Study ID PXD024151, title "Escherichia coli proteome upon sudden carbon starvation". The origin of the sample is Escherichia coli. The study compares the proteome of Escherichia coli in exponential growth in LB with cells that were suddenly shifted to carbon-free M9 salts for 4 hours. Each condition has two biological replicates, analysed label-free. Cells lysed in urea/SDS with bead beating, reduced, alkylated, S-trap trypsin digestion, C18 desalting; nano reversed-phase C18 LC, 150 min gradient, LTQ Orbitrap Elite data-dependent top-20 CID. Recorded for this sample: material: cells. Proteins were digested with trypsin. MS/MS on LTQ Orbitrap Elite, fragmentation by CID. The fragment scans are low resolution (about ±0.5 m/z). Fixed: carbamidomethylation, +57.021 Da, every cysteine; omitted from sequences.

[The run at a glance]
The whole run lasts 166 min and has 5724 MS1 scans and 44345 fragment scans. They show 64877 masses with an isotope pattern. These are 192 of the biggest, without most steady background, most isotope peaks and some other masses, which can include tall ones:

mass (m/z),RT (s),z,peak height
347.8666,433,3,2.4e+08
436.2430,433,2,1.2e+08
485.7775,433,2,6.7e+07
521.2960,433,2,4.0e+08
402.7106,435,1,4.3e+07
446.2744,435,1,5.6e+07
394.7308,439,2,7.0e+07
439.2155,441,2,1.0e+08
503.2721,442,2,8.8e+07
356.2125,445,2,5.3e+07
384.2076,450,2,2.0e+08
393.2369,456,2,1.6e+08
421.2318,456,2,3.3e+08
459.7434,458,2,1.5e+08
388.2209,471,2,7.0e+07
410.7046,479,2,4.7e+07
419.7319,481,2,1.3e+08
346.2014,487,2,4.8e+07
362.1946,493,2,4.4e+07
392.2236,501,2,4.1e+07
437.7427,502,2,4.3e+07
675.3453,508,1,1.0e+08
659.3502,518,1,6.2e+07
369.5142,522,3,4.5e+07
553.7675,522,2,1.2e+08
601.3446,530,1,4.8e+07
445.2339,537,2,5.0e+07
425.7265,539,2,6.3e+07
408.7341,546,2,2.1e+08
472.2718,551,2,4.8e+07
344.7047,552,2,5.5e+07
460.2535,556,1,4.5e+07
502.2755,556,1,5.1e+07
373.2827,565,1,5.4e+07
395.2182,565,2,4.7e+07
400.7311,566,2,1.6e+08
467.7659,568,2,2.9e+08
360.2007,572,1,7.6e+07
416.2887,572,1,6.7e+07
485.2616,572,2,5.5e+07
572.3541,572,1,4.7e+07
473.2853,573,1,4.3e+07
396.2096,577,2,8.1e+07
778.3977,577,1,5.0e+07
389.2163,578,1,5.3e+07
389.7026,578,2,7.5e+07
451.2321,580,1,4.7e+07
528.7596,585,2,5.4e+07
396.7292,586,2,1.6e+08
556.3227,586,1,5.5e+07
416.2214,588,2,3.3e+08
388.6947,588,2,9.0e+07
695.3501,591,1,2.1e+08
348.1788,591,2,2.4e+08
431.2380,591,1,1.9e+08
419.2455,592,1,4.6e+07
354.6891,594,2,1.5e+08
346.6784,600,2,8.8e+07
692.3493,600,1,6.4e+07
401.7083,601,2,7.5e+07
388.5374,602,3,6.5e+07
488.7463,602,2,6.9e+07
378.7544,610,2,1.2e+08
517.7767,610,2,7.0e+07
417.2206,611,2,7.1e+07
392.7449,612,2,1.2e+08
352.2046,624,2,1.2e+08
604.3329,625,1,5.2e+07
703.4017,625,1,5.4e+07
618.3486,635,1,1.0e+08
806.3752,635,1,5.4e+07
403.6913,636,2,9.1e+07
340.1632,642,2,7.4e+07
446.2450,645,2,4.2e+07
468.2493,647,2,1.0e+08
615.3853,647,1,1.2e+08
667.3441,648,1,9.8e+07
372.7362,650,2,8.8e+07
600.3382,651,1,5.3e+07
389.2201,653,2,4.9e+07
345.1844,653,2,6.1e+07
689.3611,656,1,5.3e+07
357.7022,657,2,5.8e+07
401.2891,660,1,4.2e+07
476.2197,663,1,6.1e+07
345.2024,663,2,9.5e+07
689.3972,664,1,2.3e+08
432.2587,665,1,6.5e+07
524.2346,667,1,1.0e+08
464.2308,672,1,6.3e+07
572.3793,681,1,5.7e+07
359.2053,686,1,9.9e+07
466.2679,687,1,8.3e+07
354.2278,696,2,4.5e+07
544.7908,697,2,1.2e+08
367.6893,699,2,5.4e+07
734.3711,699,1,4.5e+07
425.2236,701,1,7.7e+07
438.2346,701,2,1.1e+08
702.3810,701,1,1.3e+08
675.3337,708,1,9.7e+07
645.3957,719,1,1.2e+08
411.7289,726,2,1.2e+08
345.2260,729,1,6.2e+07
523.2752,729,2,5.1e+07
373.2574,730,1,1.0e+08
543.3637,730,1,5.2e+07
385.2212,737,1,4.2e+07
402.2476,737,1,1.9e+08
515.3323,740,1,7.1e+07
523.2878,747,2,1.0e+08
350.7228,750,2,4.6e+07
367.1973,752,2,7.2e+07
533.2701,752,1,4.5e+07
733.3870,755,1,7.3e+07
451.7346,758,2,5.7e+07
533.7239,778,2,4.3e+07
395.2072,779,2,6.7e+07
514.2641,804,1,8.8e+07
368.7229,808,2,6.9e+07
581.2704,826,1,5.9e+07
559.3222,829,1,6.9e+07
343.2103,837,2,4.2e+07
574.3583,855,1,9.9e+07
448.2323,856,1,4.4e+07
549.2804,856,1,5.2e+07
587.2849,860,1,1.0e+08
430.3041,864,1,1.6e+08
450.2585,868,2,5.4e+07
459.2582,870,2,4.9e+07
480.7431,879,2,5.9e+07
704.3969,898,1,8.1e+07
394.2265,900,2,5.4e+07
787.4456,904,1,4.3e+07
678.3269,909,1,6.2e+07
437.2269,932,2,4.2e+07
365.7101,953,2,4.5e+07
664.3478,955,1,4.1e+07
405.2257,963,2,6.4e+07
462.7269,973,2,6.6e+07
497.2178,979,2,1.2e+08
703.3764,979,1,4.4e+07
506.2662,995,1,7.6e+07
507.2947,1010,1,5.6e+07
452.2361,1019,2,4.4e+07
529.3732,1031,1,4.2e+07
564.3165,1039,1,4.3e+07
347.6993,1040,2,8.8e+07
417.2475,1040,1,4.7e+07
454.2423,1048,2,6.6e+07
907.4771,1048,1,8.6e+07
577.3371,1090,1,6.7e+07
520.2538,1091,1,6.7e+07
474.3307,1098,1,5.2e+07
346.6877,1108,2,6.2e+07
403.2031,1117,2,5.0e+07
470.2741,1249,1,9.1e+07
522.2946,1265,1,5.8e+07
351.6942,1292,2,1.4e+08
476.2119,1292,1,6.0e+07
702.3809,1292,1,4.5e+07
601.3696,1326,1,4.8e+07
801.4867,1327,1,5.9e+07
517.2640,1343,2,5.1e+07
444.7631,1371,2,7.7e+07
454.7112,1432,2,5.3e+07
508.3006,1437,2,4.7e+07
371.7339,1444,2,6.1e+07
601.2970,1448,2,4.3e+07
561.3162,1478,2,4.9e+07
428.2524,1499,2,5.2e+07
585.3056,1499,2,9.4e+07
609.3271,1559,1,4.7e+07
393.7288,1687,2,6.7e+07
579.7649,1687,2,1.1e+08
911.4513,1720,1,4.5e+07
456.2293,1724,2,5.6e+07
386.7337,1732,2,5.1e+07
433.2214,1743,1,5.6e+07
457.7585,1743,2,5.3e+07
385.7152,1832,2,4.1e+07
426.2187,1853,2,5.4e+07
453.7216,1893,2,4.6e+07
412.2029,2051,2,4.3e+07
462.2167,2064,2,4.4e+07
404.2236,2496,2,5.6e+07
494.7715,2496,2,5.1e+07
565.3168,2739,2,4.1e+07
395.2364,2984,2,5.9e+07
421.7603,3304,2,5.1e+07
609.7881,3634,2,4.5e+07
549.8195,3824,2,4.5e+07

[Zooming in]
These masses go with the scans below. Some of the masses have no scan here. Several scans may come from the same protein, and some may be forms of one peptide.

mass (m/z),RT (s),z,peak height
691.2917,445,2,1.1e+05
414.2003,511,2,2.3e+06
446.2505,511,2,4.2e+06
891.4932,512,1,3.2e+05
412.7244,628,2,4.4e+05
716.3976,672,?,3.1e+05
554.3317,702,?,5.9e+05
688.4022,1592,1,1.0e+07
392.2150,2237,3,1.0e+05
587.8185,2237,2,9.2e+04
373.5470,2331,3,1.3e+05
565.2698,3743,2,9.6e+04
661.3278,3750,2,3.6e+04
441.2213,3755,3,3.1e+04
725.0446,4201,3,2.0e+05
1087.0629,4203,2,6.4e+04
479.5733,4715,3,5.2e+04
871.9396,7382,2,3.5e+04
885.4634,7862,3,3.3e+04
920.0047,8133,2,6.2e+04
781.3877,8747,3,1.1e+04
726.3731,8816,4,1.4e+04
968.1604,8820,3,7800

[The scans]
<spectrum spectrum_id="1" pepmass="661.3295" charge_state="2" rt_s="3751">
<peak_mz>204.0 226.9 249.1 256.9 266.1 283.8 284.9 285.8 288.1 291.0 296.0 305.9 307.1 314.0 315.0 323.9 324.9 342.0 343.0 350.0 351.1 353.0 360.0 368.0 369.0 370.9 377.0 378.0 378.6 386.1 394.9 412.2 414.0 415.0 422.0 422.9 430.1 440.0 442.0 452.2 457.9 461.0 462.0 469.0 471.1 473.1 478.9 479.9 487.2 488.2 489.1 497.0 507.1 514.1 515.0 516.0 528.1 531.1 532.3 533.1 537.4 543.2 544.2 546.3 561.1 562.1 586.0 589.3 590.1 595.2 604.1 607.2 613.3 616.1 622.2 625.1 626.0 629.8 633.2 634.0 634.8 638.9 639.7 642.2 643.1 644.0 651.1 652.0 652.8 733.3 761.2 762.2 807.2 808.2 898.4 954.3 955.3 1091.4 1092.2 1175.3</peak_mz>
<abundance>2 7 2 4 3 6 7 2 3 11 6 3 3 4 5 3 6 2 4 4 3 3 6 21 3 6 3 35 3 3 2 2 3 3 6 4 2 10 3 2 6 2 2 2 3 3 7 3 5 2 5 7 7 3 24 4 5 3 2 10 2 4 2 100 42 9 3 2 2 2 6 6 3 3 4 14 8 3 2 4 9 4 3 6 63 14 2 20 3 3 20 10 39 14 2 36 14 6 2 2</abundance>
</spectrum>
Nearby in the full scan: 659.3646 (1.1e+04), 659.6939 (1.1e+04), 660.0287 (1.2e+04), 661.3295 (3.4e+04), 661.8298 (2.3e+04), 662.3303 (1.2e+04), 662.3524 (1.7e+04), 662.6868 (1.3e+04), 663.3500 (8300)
Ion assignments:
- 350.0: b3-H2O
- 368.0: b3
- 369.0: b3 iso1
- 377.0: y3
- 497.0: b4-H2O
- 515.0: b4
- 516.0: b4 iso1
- 546.3: y9²⁺
- 561.1: y5
- 562.1: y5 iso1
- 642.2: y6-H2O
- 652.0: parent-H2O²⁺
- 761.2: b6
- 762.2: b6 iso1
- 807.2: y7
- 808.2: y7 iso1
- 954.3: y8
- 955.3: y8 iso1
- 1091.4: y9
- 1092.2: y9 iso1
- 1175.3: b10
Interpretation: TEHFFVPSTEK
How sure: very high, 99%
Also possible: -
Source protein: 23S rRNA 5-hydroxycytidine C2501 synthase (rlhA, P76104)

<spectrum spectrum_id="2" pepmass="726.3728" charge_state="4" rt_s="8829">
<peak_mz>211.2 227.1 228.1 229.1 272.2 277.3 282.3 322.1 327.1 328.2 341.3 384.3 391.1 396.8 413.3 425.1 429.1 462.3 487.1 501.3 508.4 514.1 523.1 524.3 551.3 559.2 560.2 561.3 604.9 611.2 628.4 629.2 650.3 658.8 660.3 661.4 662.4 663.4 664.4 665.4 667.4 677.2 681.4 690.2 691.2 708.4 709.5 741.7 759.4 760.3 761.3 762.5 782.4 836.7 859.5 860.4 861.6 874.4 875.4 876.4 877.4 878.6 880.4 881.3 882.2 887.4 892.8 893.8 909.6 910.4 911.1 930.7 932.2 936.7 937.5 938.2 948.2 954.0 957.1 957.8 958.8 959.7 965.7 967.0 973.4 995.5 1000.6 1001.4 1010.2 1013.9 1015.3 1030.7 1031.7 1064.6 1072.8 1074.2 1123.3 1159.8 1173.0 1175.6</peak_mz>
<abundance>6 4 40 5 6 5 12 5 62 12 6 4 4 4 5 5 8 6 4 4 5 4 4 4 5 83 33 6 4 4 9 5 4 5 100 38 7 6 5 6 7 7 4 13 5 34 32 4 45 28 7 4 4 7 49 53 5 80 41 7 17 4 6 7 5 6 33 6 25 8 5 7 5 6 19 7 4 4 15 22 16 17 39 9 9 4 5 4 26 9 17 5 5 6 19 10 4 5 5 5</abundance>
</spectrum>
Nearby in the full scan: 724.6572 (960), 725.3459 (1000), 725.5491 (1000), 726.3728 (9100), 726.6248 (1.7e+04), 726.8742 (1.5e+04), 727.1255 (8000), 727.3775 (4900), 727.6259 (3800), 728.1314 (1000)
Ion assignments:
- 228.1: b2
- 327.1: b3
- 391.1: y3
- 559.2: y5
- 560.2: y5 iso1
- 660.3: y6
- 661.4: y6 iso1
- 667.4: b6
- 677.2: y13²⁺
- 759.4: y7
- 760.3: y7 iso1
- 859.5: b8-H2O
- 860.4: b8-NH3
- 861.6: b8-NH3 iso1
- 874.4: y8
- 875.4: y8 iso1
- 877.4: b8
- 878.6: b8 iso1
- 880.4: b16²⁺
- 957.1: y18²⁺
- 965.7: b18²⁺
- 973.4: y9
- 1013.9: y19²⁺
- 1015.3: b19²⁺
- 1072.8: b20²⁺
- 1175.6: y22²⁺
Interpretation: LNVPENPIIPYIEGDGIGVDVTPAMLK plus a calcium ion in place of two protons (+37.947 Da), site not determined
How sure: high, 90%
Also possible: -
Source protein: Isocitrate dehydrogenase [NADP] (icd, P08200)

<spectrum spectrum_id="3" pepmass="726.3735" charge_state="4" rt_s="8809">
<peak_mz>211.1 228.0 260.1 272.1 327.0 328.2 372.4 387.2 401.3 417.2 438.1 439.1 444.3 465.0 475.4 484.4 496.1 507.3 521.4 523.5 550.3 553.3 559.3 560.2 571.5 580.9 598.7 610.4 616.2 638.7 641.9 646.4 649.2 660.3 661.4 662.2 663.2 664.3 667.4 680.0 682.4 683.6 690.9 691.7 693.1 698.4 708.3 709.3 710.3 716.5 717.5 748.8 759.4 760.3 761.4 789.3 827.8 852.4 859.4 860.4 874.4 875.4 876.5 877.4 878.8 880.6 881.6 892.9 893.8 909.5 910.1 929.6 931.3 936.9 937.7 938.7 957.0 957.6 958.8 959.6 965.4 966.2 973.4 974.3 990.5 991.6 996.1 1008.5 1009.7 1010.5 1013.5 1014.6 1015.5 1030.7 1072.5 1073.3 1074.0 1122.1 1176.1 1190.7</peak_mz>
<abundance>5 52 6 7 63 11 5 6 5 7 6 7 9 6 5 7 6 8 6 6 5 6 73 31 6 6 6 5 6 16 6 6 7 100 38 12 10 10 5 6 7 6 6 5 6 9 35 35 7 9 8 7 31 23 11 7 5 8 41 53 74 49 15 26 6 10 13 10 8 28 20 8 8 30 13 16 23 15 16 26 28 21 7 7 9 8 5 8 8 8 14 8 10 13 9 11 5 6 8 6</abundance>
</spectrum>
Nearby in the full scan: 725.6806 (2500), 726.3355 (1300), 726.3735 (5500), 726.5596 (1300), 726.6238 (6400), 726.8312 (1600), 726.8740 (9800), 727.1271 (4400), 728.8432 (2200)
The same precursor as scan 2 and at about the same time. The peaks in common include that scan's b16²⁺, b18²⁺, b20²⁺, y5, y6, y7, y8 and y18²⁺.
Ion assignments:
- 211.1: b2-NH3
- 228.0: b2
- 260.1: y2
- 327.0: b3
- 553.3: b5
- 559.3: y5
- 560.2: y5 iso1
- 649.2: b6-H2O
- 660.3: y6
- 661.4: y6 iso1
- 667.4: b6
- 759.4: y7
- 859.4: b8-H2O
- 860.4: b8-NH3
- 874.4: y8
- 875.4: y8 iso1
- 877.4: b8
- 880.6: b16²⁺
- 936.9: b17²⁺
- 957.0: y18²⁺
- 965.4: b18²⁺
- 990.5: b9
- 1013.5: y19²⁺ or y10-NH3
- 1072.5: b20²⁺
- 1122.1: b21²⁺
- 1176.1: y22²⁺
Interpretation: LNVPENPIIPYIEGDGIGVDVTPAMLK with a calcium ion in place of two protons (+37.947 Da); the site is not settled
How sure: high, 90%
Also possible: -
Source protein: Isocitrate dehydrogenase [NADP] (icd, P08200)

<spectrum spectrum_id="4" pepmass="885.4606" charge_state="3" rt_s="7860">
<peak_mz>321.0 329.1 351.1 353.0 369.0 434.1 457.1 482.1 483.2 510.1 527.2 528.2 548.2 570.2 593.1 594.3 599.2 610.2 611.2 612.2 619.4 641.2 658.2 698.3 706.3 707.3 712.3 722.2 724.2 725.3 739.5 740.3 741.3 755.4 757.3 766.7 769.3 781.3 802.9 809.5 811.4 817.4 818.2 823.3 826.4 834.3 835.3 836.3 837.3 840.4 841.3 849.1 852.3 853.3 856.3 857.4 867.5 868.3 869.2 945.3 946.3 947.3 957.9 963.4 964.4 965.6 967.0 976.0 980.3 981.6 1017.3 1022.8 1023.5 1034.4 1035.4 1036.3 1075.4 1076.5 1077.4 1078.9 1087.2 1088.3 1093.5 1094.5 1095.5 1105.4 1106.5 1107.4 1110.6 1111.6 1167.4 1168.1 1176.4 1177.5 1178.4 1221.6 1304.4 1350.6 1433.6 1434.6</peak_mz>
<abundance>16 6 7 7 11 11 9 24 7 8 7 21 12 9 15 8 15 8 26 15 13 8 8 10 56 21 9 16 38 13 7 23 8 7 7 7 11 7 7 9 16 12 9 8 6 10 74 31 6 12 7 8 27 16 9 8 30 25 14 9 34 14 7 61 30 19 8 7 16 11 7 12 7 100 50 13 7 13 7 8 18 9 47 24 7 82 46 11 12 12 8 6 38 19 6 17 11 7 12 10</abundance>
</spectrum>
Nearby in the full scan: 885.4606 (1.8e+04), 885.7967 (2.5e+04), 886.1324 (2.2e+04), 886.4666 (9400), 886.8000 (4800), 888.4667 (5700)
Ion assignments:
- 321.0: y3
- 434.1: y4
- 482.1: b4
- 483.2: b4 iso1
- 548.2: y5
- 593.1: b5-H2O
- 611.2: b5
- 706.3: y7
- 724.2: b6
- 725.3: b6 iso1
- 740.3: b12²⁺
- 781.3: y15²⁺
- 834.3: b7-H2O
- 835.3: y8
- 836.3: y8 iso1
- 852.3: b7
- 853.3: b7 iso1
- 945.3: y9-H2O
- 946.3: y9-NH3
- 947.3: y9-NH3 iso1
- 963.4: y9
- 964.4: y9 iso1
- 1017.3: y10-NH3
- 1034.4: y10
- 1035.4: y10 iso1
- 1075.4: b9-H2O
- 1087.2: y20²⁺
- 1093.5: b9
- 1094.5: b9 iso1
- 1105.4: y11
- 1106.5: y11 iso1
- 1167.4: b21²⁺
- 1176.4: y12
- 1177.5: y12 iso1
- 1221.6: b10
- 1304.4: y13
- 1350.6: b11
- 1433.6: y14
- 1434.6: y14 iso1
Interpretation: (pyro)-QLEKELQQLKEQAAAQESANLSSK
How sure: very high, 99%
Also possible: -
Source protein: Alanine--tRNA ligase (alaS, P00957)

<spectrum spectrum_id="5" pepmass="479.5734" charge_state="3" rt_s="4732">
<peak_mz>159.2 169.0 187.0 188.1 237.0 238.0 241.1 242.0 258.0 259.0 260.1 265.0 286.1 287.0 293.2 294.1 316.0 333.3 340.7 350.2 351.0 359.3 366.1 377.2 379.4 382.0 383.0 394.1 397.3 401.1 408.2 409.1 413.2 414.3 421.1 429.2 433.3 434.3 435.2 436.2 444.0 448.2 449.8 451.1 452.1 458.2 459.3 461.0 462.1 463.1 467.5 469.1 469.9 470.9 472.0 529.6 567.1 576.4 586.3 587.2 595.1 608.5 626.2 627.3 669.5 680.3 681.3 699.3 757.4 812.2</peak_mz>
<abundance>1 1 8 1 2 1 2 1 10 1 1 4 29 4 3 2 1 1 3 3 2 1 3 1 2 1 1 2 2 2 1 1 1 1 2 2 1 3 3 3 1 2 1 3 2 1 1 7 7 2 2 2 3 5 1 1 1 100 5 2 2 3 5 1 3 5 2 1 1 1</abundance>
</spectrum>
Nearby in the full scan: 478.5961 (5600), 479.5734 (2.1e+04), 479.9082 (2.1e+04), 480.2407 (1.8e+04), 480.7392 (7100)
Ion assignments:
- 258.0: a2
- 286.1: b2
- 340.7: y6²⁺
- 470.9: y8²⁺
- 576.4: y10²⁺
- 626.2: b5
- 627.3: b5 iso1
- 669.5: y11²⁺
- 680.3: y6
- 681.3: y6 iso1
Interpretation: VWPNEMPADLHK
How sure: very high, 99%
Also possible: -
Source protein: 23S rRNA 5-hydroxycytidine C2501 synthase (rlhA, P76104)

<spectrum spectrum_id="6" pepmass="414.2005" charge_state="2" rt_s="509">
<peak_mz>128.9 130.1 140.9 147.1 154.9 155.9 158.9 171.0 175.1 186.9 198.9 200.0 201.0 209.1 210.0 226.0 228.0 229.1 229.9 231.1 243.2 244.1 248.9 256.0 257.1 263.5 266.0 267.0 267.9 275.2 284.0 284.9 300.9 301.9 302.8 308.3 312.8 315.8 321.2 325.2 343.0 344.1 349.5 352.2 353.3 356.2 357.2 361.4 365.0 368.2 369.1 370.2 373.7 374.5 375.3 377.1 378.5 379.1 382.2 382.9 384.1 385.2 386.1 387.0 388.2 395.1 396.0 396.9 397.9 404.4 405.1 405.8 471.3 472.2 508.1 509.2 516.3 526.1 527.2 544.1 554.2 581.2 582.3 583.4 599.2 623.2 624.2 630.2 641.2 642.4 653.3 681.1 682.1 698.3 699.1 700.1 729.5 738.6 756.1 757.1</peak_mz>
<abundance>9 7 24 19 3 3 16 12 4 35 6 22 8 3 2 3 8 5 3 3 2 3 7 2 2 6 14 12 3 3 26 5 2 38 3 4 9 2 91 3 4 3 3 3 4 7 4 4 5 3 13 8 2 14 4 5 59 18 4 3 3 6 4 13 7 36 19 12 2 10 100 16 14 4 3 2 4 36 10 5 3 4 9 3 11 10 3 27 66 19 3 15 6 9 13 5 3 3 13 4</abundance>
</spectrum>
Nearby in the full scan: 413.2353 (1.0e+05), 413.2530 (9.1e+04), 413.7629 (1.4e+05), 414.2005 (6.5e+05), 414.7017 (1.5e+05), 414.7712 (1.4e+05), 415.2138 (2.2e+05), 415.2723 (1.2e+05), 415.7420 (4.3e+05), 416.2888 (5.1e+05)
Ion assignments:
- 128.9: y1-H2O
- 147.1: y1
- 158.9: a2
- 186.9: b2
- 266.0: y2-H2O
- 284.0: y2 or b3-H2O
- 301.9: b3
- 321.2: y5²⁺
- 378.5: y6²⁺
- 387.0: a4
- 395.1: y3-H2O
- 405.1: parent-H2O²⁺
- 526.1: y4
- 527.2: y4 iso1
- 544.1: b5
- 623.2: y5-H2O
- 641.2: y5
- 642.4: y5 iso1
- 681.1: b6
- 682.1: b6 iso1
- 756.1: y6
- 757.1: y6 iso1
Interpretation: ADDLEHK
How sure: very high, 99%
Also possible: -
Source protein: ATP-dependent RNA helicase SrmB (srmB, P21507)

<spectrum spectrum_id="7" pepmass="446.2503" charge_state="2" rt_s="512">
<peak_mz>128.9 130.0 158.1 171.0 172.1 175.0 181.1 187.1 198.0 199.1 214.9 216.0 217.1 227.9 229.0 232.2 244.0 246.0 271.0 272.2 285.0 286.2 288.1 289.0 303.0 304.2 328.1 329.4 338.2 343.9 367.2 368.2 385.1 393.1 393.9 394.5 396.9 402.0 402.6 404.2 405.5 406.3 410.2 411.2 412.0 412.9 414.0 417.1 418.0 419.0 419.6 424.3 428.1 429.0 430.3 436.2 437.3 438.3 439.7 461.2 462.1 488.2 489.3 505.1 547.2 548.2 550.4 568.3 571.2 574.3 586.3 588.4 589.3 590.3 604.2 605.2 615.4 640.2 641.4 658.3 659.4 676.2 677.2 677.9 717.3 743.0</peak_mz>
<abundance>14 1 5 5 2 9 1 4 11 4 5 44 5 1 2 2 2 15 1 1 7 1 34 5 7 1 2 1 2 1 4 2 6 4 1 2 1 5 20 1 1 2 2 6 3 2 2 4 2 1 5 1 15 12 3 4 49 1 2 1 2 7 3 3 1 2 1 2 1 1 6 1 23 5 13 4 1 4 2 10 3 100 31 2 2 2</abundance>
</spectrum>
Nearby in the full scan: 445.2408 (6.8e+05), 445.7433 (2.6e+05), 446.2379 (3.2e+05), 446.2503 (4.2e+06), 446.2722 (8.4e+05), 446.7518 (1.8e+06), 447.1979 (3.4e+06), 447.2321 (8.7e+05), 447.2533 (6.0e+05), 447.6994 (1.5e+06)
Ion assignments:
- 158.1: y1-NH3
- 175.0: y1
- 198.0: b2-H2O
- 216.0: b2
- 285.0: b3-H2O
- 288.1: y2
- 303.0: b3
- 402.6: y7²⁺
- 417.1: y3
- 437.3: parent-H2O²⁺
- 488.2: y4
- 489.3: y4 iso1
- 589.3: y5
- 590.3: y5 iso1
- 604.2: b6
- 605.2: b6 iso1
- 658.3: y6-H2O
- 659.4: y6-H2O iso1
- 676.2: y6
- 677.2: y6 iso1
- 717.3: b7
Interpretation: SKSTAEIR
How sure: very high, 99%
Also possible: -
Source protein: Alanine--tRNA ligase (alaS, P00957)

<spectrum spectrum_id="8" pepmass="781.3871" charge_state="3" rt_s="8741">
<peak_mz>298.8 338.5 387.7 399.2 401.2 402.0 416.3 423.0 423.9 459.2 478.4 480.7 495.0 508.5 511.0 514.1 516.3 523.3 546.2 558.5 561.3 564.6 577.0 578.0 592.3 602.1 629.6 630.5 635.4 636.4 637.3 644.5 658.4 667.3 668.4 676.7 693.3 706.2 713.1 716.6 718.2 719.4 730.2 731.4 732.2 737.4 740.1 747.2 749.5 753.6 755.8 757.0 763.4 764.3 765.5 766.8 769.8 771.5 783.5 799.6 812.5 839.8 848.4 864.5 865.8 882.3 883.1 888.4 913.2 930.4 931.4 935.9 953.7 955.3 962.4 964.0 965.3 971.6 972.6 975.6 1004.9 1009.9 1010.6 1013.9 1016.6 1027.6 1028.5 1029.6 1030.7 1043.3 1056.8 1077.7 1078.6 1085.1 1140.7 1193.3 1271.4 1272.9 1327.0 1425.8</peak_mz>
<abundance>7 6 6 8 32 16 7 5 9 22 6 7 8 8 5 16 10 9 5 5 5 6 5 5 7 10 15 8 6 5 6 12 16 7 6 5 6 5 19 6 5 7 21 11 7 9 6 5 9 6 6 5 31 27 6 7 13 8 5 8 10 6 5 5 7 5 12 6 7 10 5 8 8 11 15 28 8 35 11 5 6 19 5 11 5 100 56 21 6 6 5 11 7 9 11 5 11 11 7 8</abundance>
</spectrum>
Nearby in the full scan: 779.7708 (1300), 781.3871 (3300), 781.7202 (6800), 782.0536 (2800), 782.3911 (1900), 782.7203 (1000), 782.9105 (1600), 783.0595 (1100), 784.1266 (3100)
Ion assignments:
- 399.2: b4-NH3
- 401.2: y3
- 416.3: b4
- 516.3: y4
- 561.3: b5-H2O
- 602.1: b10²⁺
- 658.4: b11²⁺
- 730.2: y6
- 731.4: y6 iso1
- 930.4: y8
- 931.4: y8 iso1
- 962.4: b17-H2O²⁺
- 964.0: y16²⁺
- 971.6: b17²⁺
- 1013.9: y17²⁺
- 1027.6: y9
- 1028.5: y9 iso1
- 1077.7: y18²⁺
- 1140.7: y10
- 1425.8: y12
Interpretation: STQVYGQDVWLPAETLDLIR plus a calcium ion in place of two protons (+37.947 Da), site not determined
How sure: high, 90%
Also possible: -
Source protein: Isocitrate dehydrogenase [NADP] (icd, P08200)

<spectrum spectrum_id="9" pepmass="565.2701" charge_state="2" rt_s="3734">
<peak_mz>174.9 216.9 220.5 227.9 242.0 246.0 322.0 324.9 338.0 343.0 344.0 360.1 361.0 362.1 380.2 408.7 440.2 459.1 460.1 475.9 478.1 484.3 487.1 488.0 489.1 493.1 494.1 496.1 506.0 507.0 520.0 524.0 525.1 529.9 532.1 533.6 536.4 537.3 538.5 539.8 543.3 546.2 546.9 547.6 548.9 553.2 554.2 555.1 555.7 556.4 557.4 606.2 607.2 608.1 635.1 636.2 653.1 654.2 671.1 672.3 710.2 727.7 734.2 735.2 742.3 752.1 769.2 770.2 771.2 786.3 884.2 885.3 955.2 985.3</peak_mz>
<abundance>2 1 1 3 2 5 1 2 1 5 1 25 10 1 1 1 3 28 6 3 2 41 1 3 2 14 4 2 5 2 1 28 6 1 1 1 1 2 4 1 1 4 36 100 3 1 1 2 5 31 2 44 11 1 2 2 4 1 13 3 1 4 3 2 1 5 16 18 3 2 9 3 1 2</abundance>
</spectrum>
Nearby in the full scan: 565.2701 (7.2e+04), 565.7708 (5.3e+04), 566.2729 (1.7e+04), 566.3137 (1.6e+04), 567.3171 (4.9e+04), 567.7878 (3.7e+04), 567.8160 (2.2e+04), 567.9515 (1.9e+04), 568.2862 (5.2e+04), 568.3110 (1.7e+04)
Ion assignments:
- 227.9: b3-H2O
- 343.0: b4-H2O
- 360.1: y3
- 361.0: b4
- 362.1: b4 iso1
- 459.1: y4
- 460.1: y4 iso1
- 484.3: y8-H2O²⁺
- 493.1: y8²⁺
- 506.0: b5-H2O
- 507.0: b5-H2O iso1
- 524.0: b5
- 525.1: b5 iso1
- 556.4: parent-H2O²⁺
- 606.2: y5
- 607.2: y5 iso1
- 653.1: b6-H2O
- 654.2: b6-H2O iso1
- 671.1: b6
- 672.3: b6 iso1
- 769.2: y6
- 770.2: b7
- 771.2: b7 iso1
- 884.2: b8 or y7
Interpretation: GSTDYFVNAR
How sure: very high, 99%
Also possible: -
Source protein: 23S rRNA 5-hydroxycytidine C2501 synthase (rlhA, P76104)

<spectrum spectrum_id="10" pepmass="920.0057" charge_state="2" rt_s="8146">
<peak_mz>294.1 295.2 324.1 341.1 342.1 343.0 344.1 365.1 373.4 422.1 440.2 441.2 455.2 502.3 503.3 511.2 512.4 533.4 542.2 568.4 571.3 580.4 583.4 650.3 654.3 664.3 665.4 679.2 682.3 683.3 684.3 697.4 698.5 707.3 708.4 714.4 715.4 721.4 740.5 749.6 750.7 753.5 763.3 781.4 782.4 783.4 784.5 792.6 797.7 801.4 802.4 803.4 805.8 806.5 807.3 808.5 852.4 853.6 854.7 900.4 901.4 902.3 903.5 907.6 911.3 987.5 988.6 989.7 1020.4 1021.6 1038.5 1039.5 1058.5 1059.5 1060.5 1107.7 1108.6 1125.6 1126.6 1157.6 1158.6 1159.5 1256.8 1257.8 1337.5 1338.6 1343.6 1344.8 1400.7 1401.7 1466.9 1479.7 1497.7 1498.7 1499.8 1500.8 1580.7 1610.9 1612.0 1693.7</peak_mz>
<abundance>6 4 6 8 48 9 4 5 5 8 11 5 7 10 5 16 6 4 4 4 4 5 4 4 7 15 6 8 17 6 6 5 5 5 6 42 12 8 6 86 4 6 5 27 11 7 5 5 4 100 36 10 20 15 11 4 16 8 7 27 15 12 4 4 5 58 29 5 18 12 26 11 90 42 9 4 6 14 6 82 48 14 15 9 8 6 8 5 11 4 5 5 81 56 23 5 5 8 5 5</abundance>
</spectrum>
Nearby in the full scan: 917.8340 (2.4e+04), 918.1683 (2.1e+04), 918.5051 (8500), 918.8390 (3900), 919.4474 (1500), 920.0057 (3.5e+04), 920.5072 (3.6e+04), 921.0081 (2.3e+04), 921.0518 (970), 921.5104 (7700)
Ion assignments:
- 324.1: b3-H2O
- 342.1: b3
- 373.4: y3
- 502.3: y4
- 654.3: a7
- 664.3: b7-H2O
- 665.4: b7-H2O iso1
- 682.3: b7
- 683.3: b7 iso1
- 697.4: y6-NH3
- 714.4: y6
- 715.4: y6 iso1
- 749.6: y15²⁺
- 753.5: a8
- 763.3: b8-H2O
- 781.4: b8
- 782.4: b8 iso1
- 801.4: y7
- 802.4: y7 iso1
- 805.8: y16²⁺
- 852.4: b9
- 900.4: y8
- 901.4: y8 iso1
- 987.5: y9
- 988.6: y9 iso1
- 1020.4: b11-H2O
- 1021.6: b11-H2O iso1
- 1038.5: b11
- 1039.5: b11 iso1
- 1058.5: y10
- 1059.5: y10 iso1
- 1107.7: b12-H2O
- 1125.6: b12
- 1126.6: b12 iso1
- 1157.6: y11
- 1158.6: y11 iso1
- 1256.8: y12
- 1257.8: y12 iso1
- 1337.5: b14
- 1338.6: b14 iso1
- 1343.6: y13
- 1344.8: y13 iso1
- 1400.7: y14
- 1401.7: y14 iso1
- 1479.7: y15-H2O
- 1497.7: y15
- 1498.7: y15 iso1
- 1610.9: y16
- 1612.0: y16 iso1
Interpretation: MPLPGSVVASVSPDELLK
How sure: very high, 99%
Also possible: -
Source protein: 23S rRNA 5-hydroxycytidine C2501 synthase (rlhA, P76104)

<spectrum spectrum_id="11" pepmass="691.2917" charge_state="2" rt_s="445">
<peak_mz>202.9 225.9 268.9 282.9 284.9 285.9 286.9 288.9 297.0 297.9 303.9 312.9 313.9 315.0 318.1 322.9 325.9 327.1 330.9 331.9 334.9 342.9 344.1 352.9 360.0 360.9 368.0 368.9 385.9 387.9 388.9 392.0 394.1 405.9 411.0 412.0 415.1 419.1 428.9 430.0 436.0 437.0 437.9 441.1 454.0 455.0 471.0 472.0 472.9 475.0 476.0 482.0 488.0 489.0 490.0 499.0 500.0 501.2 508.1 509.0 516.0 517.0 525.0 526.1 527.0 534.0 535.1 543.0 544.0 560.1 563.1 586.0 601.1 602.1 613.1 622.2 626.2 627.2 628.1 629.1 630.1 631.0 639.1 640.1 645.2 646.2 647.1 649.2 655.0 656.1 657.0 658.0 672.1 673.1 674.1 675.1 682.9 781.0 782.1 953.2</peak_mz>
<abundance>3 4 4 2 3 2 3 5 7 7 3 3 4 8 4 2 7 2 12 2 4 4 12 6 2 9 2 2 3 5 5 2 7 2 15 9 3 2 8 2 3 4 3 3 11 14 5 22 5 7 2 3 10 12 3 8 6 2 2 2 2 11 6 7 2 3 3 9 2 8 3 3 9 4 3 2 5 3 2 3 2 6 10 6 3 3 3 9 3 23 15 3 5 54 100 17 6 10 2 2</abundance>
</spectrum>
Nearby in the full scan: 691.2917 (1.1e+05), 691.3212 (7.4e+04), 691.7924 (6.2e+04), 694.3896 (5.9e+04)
Ion assignments:
- 334.9: y2
- 405.9: y3
- 411.0: b4-H2O
- 428.9: b4
- 430.0: b4 iso1
- 517.0: y4-NH3
- 534.0: y4
- 601.1: b6
- 602.1: b6 iso1
- 781.0: y6
- 782.1: y6 iso1
- 953.2: y8
Interpretation: SANRGDCSQACR
How sure: high, 90%
Also possible: -
Source protein: 23S rRNA 5-hydroxycytidine C2501 synthase (rlhA, P76104)

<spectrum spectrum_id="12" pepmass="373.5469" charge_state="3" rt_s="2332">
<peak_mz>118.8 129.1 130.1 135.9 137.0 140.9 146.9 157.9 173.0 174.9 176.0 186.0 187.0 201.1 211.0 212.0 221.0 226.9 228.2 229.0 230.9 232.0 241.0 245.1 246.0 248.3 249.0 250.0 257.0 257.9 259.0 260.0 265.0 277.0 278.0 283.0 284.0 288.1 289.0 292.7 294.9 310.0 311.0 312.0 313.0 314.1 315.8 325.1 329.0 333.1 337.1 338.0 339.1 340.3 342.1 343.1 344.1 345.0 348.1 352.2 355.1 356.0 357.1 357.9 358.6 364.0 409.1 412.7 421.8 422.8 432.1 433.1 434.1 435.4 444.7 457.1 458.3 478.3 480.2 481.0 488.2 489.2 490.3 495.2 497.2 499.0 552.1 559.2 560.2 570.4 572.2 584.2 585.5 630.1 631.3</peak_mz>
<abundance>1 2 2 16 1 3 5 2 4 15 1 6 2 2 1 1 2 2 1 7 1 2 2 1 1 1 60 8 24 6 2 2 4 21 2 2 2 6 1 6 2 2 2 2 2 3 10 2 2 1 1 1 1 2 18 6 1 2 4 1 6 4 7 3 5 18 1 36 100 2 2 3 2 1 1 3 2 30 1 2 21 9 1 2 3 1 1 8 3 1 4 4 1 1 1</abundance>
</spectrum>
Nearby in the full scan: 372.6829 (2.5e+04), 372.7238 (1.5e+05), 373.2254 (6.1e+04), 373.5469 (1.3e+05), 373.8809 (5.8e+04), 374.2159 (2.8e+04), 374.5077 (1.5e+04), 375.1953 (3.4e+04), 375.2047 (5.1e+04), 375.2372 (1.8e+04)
Ion assignments:
- 174.9: y1
- 249.0: a2
- 277.0: b2
- 412.7: y7-H2O²⁺
- 421.8: y7²⁺
- 478.3: y8²⁺
- 584.2: y5
Interpretation: YIEEPIKAR
How sure: moderate, 70%
Also possible: -
Source protein: ATP-dependent RNA helicase SrmB (srmB, P21507), if the peptide is right

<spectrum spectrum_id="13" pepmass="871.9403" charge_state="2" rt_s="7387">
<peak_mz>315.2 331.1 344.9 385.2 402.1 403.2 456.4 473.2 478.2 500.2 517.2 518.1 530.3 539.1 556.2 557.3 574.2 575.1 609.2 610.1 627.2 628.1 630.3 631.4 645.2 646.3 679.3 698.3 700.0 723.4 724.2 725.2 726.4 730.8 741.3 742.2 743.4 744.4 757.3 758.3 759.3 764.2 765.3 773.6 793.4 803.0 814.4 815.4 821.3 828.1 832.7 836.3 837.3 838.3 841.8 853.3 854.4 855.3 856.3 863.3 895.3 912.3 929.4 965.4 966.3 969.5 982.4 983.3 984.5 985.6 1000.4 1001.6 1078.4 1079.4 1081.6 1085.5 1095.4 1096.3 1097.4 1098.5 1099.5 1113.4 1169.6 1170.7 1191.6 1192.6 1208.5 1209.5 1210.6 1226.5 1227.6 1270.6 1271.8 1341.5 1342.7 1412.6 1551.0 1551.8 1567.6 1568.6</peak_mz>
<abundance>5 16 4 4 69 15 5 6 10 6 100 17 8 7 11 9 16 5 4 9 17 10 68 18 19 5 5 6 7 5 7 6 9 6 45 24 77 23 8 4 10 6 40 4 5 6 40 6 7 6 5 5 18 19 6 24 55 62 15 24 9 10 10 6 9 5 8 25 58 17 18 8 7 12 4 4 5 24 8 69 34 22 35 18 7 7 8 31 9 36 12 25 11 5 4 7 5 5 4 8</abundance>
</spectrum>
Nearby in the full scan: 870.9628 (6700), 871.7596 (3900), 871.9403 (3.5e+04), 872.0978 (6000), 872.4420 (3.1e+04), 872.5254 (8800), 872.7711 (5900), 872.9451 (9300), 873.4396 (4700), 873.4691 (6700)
Ion assignments:
- 331.1: y3
- 344.9: b3
- 385.2: y4-NH3
- 402.1: y4
- 403.2: y4 iso1
- 473.2: b4
- 500.2: y5-NH3
- 517.2: y5
- 518.1: y5 iso1
- 556.2: b5-H2O
- 574.2: b5
- 575.1: b5 iso1
- 627.2: b6-H2O
- 630.3: y6
- 631.4: y6 iso1
- 645.2: b6
- 646.3: b6 iso1
- 700.0: y14²⁺
- 741.3: b7-H2O
- 743.4: y7
- 744.4: y7 iso1
- 757.3: y15²⁺
- 759.3: b7
- 814.4: y8
- 815.4: y8 iso1
- 853.3: y9-H2O
- 854.4: b8-H2O or y9-NH3
- 855.3: b8-NH3
- 856.3: b8-NH3 iso1
- 912.3: b9-NH3
- 929.4: b9
- 982.4: b10-H2O
- 983.3: b10-NH3
- 984.5: y10
- 985.6: y10 iso1
- 1000.4: b10
- 1085.5: a11
- 1095.4: b11-H2O
- 1096.3: b11-NH3
- 1097.4: b11-NH3 iso1
- 1098.5: y11
- 1099.5: y11 iso1
- 1113.4: b11
- 1169.6: y12
- 1170.7: y12 iso1
- 1208.5: b12-H2O
- 1209.5: b12-NH3
- 1210.6: b12-NH3 iso1
- 1226.5: b12
- 1227.6: b12 iso1
- 1270.6: y13
- 1271.8: y13 iso1
- 1341.5: b13
- 1342.7: b13 iso1
- 1412.6: b14
- 1568.6: b16
Interpretation: DNDQTANLGALIDAGVR
How sure: very high, 99%
Also possible: -
Source protein: 23S rRNA 5-hydroxycytidine C2501 synthase (rlhA, P76104)

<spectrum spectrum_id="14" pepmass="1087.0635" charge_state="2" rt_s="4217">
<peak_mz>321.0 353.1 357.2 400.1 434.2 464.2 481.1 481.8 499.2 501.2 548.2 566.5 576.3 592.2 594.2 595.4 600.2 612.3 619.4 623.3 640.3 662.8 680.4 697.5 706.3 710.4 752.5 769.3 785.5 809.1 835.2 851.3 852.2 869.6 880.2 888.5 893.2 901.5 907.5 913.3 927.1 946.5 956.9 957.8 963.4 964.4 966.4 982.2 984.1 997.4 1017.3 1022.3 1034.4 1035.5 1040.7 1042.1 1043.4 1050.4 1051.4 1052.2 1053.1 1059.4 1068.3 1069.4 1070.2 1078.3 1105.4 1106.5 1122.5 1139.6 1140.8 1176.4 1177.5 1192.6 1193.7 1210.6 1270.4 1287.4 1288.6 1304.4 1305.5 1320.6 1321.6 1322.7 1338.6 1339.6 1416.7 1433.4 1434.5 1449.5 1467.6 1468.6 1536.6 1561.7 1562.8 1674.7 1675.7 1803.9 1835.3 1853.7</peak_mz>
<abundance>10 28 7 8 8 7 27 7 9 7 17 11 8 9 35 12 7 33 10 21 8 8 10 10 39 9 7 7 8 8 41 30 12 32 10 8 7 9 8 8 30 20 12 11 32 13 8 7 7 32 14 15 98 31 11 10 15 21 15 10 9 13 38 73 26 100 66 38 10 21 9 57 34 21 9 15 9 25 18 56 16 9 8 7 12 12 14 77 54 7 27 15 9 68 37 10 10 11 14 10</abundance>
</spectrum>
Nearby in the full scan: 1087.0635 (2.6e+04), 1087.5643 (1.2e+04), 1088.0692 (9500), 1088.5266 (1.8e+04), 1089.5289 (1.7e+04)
Compared with scan 4, this peptide measures about 481.25 Da lighter. Shared peaks include that scan's y7, y8, y9, y10, y11, y12, y13 and y14. Moved by the same mass: that scan's b9 to 612.3 (b5 here), b11 to 869.6 (b7 here).
Ion assignments:
- 321.0: y3
- 353.1: b3-H2O
- 434.2: y4
- 481.1: b4-H2O
- 481.8: b4-NH3
- 499.2: b4
- 548.2: y5
- 594.2: b5-H2O
- 595.4: b5-H2O iso1
- 612.3: b5
- 619.4: y6
- 706.3: y7
- 835.2: y8
- 851.3: b7-H2O
- 869.6: b7
- 963.4: y9
- 964.4: y9 iso1
- 966.4: y18²⁺
- 997.4: b8
- 1017.3: y10-NH3
- 1034.4: y10
- 1035.5: y10 iso1
- 1050.4: b9-H2O
- 1068.3: b9
- 1078.3: parent-H2O²⁺
- 1105.4: y11
- 1106.5: y11 iso1
- 1122.5: b10-NH3
- 1139.6: b10
- 1176.4: y12
- 1177.5: y12 iso1
- 1192.6: b11-H2O
- 1193.7: b11-H2O iso1
- 1210.6: b11
- 1287.4: y13-NH3
- 1288.6: y13-NH3 iso1
- 1304.4: y13
- 1305.5: y13 iso1
- 1320.6: b12-H2O
- 1338.6: b12
- 1339.6: b12 iso1
- 1433.4: y14
- 1434.5: y14 iso1
- 1449.5: b13-H2O
- 1467.6: b13
- 1468.6: b13 iso1
- 1536.6: b14-H2O
- 1561.7: y15
- 1562.8: y15 iso1
- 1674.7: y16
- 1675.7: y16 iso1
Interpretation: ELQQLKEQAAAQESANLSSK
How sure: very high, 99%
Also possible: -
Source protein: Alanine--tRNA ligase (alaS, P00957)

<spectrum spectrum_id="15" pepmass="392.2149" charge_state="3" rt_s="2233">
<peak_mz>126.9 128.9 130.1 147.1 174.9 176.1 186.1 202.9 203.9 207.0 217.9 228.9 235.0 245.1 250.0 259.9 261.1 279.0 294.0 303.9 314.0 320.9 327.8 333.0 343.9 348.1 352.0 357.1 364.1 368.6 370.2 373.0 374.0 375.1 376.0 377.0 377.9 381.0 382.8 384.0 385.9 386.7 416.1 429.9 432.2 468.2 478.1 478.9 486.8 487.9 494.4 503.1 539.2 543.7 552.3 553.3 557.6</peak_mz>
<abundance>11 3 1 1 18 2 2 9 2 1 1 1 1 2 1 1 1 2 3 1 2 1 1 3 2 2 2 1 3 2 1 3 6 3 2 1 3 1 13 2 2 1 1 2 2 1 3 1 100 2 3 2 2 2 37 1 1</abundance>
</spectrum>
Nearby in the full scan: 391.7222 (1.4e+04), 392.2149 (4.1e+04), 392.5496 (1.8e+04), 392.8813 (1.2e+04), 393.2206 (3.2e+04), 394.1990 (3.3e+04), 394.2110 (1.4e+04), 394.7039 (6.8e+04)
Ion assignments:
- 174.9: a2
- 202.9: b2
- 373.0: y7²⁺
- 429.9: y8²⁺
- 486.8: y9²⁺
- 552.3: y10²⁺
Interpretation: AMNNLKDGLAK
How sure: very high, 99%
Also possible: -
Source protein: 23S rRNA 5-hydroxycytidine C2501 synthase (rlhA, P76104)

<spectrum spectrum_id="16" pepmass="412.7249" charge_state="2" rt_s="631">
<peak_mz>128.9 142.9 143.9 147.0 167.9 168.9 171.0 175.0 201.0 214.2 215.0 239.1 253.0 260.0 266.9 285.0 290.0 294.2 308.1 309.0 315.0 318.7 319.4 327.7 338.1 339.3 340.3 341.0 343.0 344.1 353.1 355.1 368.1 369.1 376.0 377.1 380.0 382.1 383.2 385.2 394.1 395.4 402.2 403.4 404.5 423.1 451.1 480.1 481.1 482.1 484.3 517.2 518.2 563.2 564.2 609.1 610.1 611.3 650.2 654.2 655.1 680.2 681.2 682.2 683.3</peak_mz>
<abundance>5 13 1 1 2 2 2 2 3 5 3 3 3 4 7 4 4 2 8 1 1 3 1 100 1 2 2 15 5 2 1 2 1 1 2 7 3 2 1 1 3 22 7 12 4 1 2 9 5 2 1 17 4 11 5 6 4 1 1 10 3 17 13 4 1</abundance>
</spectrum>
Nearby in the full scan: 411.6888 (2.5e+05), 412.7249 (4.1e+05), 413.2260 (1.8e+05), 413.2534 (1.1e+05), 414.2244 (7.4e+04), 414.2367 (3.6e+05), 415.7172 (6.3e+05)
Ion assignments:
- 142.9: a2
- 171.0: b2
- 175.0: y1
- 290.0: b3-H2O
- 308.1: b3
- 327.7: y5²⁺
- 402.2: y3
- 403.4: parent-H2O²⁺
- 517.2: y4
- 518.2: y4 iso1
- 654.2: y5
- 655.1: y5 iso1
Interpretation: AVHDNLR
How sure: very high, 99%
Also possible: -
Source protein: Pyridoxine 4-dehydrogenase (pdxI, P25906)

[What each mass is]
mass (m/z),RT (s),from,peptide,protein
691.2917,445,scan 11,SANRGDCSQACR,rlhA
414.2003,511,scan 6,ADDLEHK,srmB
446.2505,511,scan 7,SKSTAEIR,alaS
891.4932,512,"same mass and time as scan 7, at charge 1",SKSTAEIR,alaS
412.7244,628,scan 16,AVHDNLR,pdxI
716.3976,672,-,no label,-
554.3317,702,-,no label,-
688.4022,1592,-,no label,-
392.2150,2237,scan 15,AMNNLKDGLAK,rlhA
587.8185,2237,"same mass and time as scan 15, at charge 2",AMNNLKDGLAK,rlhA
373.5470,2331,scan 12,YIEEPIKAR (uncertain),"srmB, if the peptide is right"
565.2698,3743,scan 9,GSTDYFVNAR,rlhA
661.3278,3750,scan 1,TEHFFVPSTEK,rlhA
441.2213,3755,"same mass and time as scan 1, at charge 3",TEHFFVPSTEK,rlhA
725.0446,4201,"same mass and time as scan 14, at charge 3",ELQQLKEQAAAQESANLSSK,alaS
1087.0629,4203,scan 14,ELQQLKEQAAAQESANLSSK,alaS
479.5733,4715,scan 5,VWPNEMPADLHK,rlhA
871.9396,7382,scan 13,DNDQTANLGALIDAGVR,rlhA
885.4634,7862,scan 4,(pyro)-QLEKELQQLKEQAAAQESANLSSK,alaS
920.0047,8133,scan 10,MPLPGSVVASVSPDELLK,rlhA
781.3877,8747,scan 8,"STQVYGQDVWLPAETLDLIR, carrying a calcium ion in place of two protons (+37.947 Da) at an undetermined site",icd
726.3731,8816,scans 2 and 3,"LNVPENPIIPYIEGDGIGVDVTPAMLK and a calcium ion in place of two protons (+37.947 Da), position not fixed by the fragments",icd
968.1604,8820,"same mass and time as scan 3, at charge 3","LNVPENPIIPYIEGDGIGVDVTPAMLK and a calcium ion in place of two protons (+37.947 Da), position not fixed by the fragments",icd

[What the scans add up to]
- Scans 1, 5, 9, 10, 11, 13 and 15: 7 peptides of 23S rRNA 5-hydroxycytidine C2501 synthase (rlhA, P76104). These scans cover residues 186-197, 221-237, 280-290, 295-304, 372-383, 453-463 and 629-646 of its 653 residues.
- Scans 2, 3 and 8: 2 peptides of Isocitrate dehydrogenase [NADP] (icd, P08200). These scans cover residues 21-47 and 74-93 of its 416 residues.
- Scans 4, 7 and 14: 3 peptides of Alanine--tRNA ligase (alaS, P00957). These scans cover residues 2-9 and 741-764 of its 876 residues.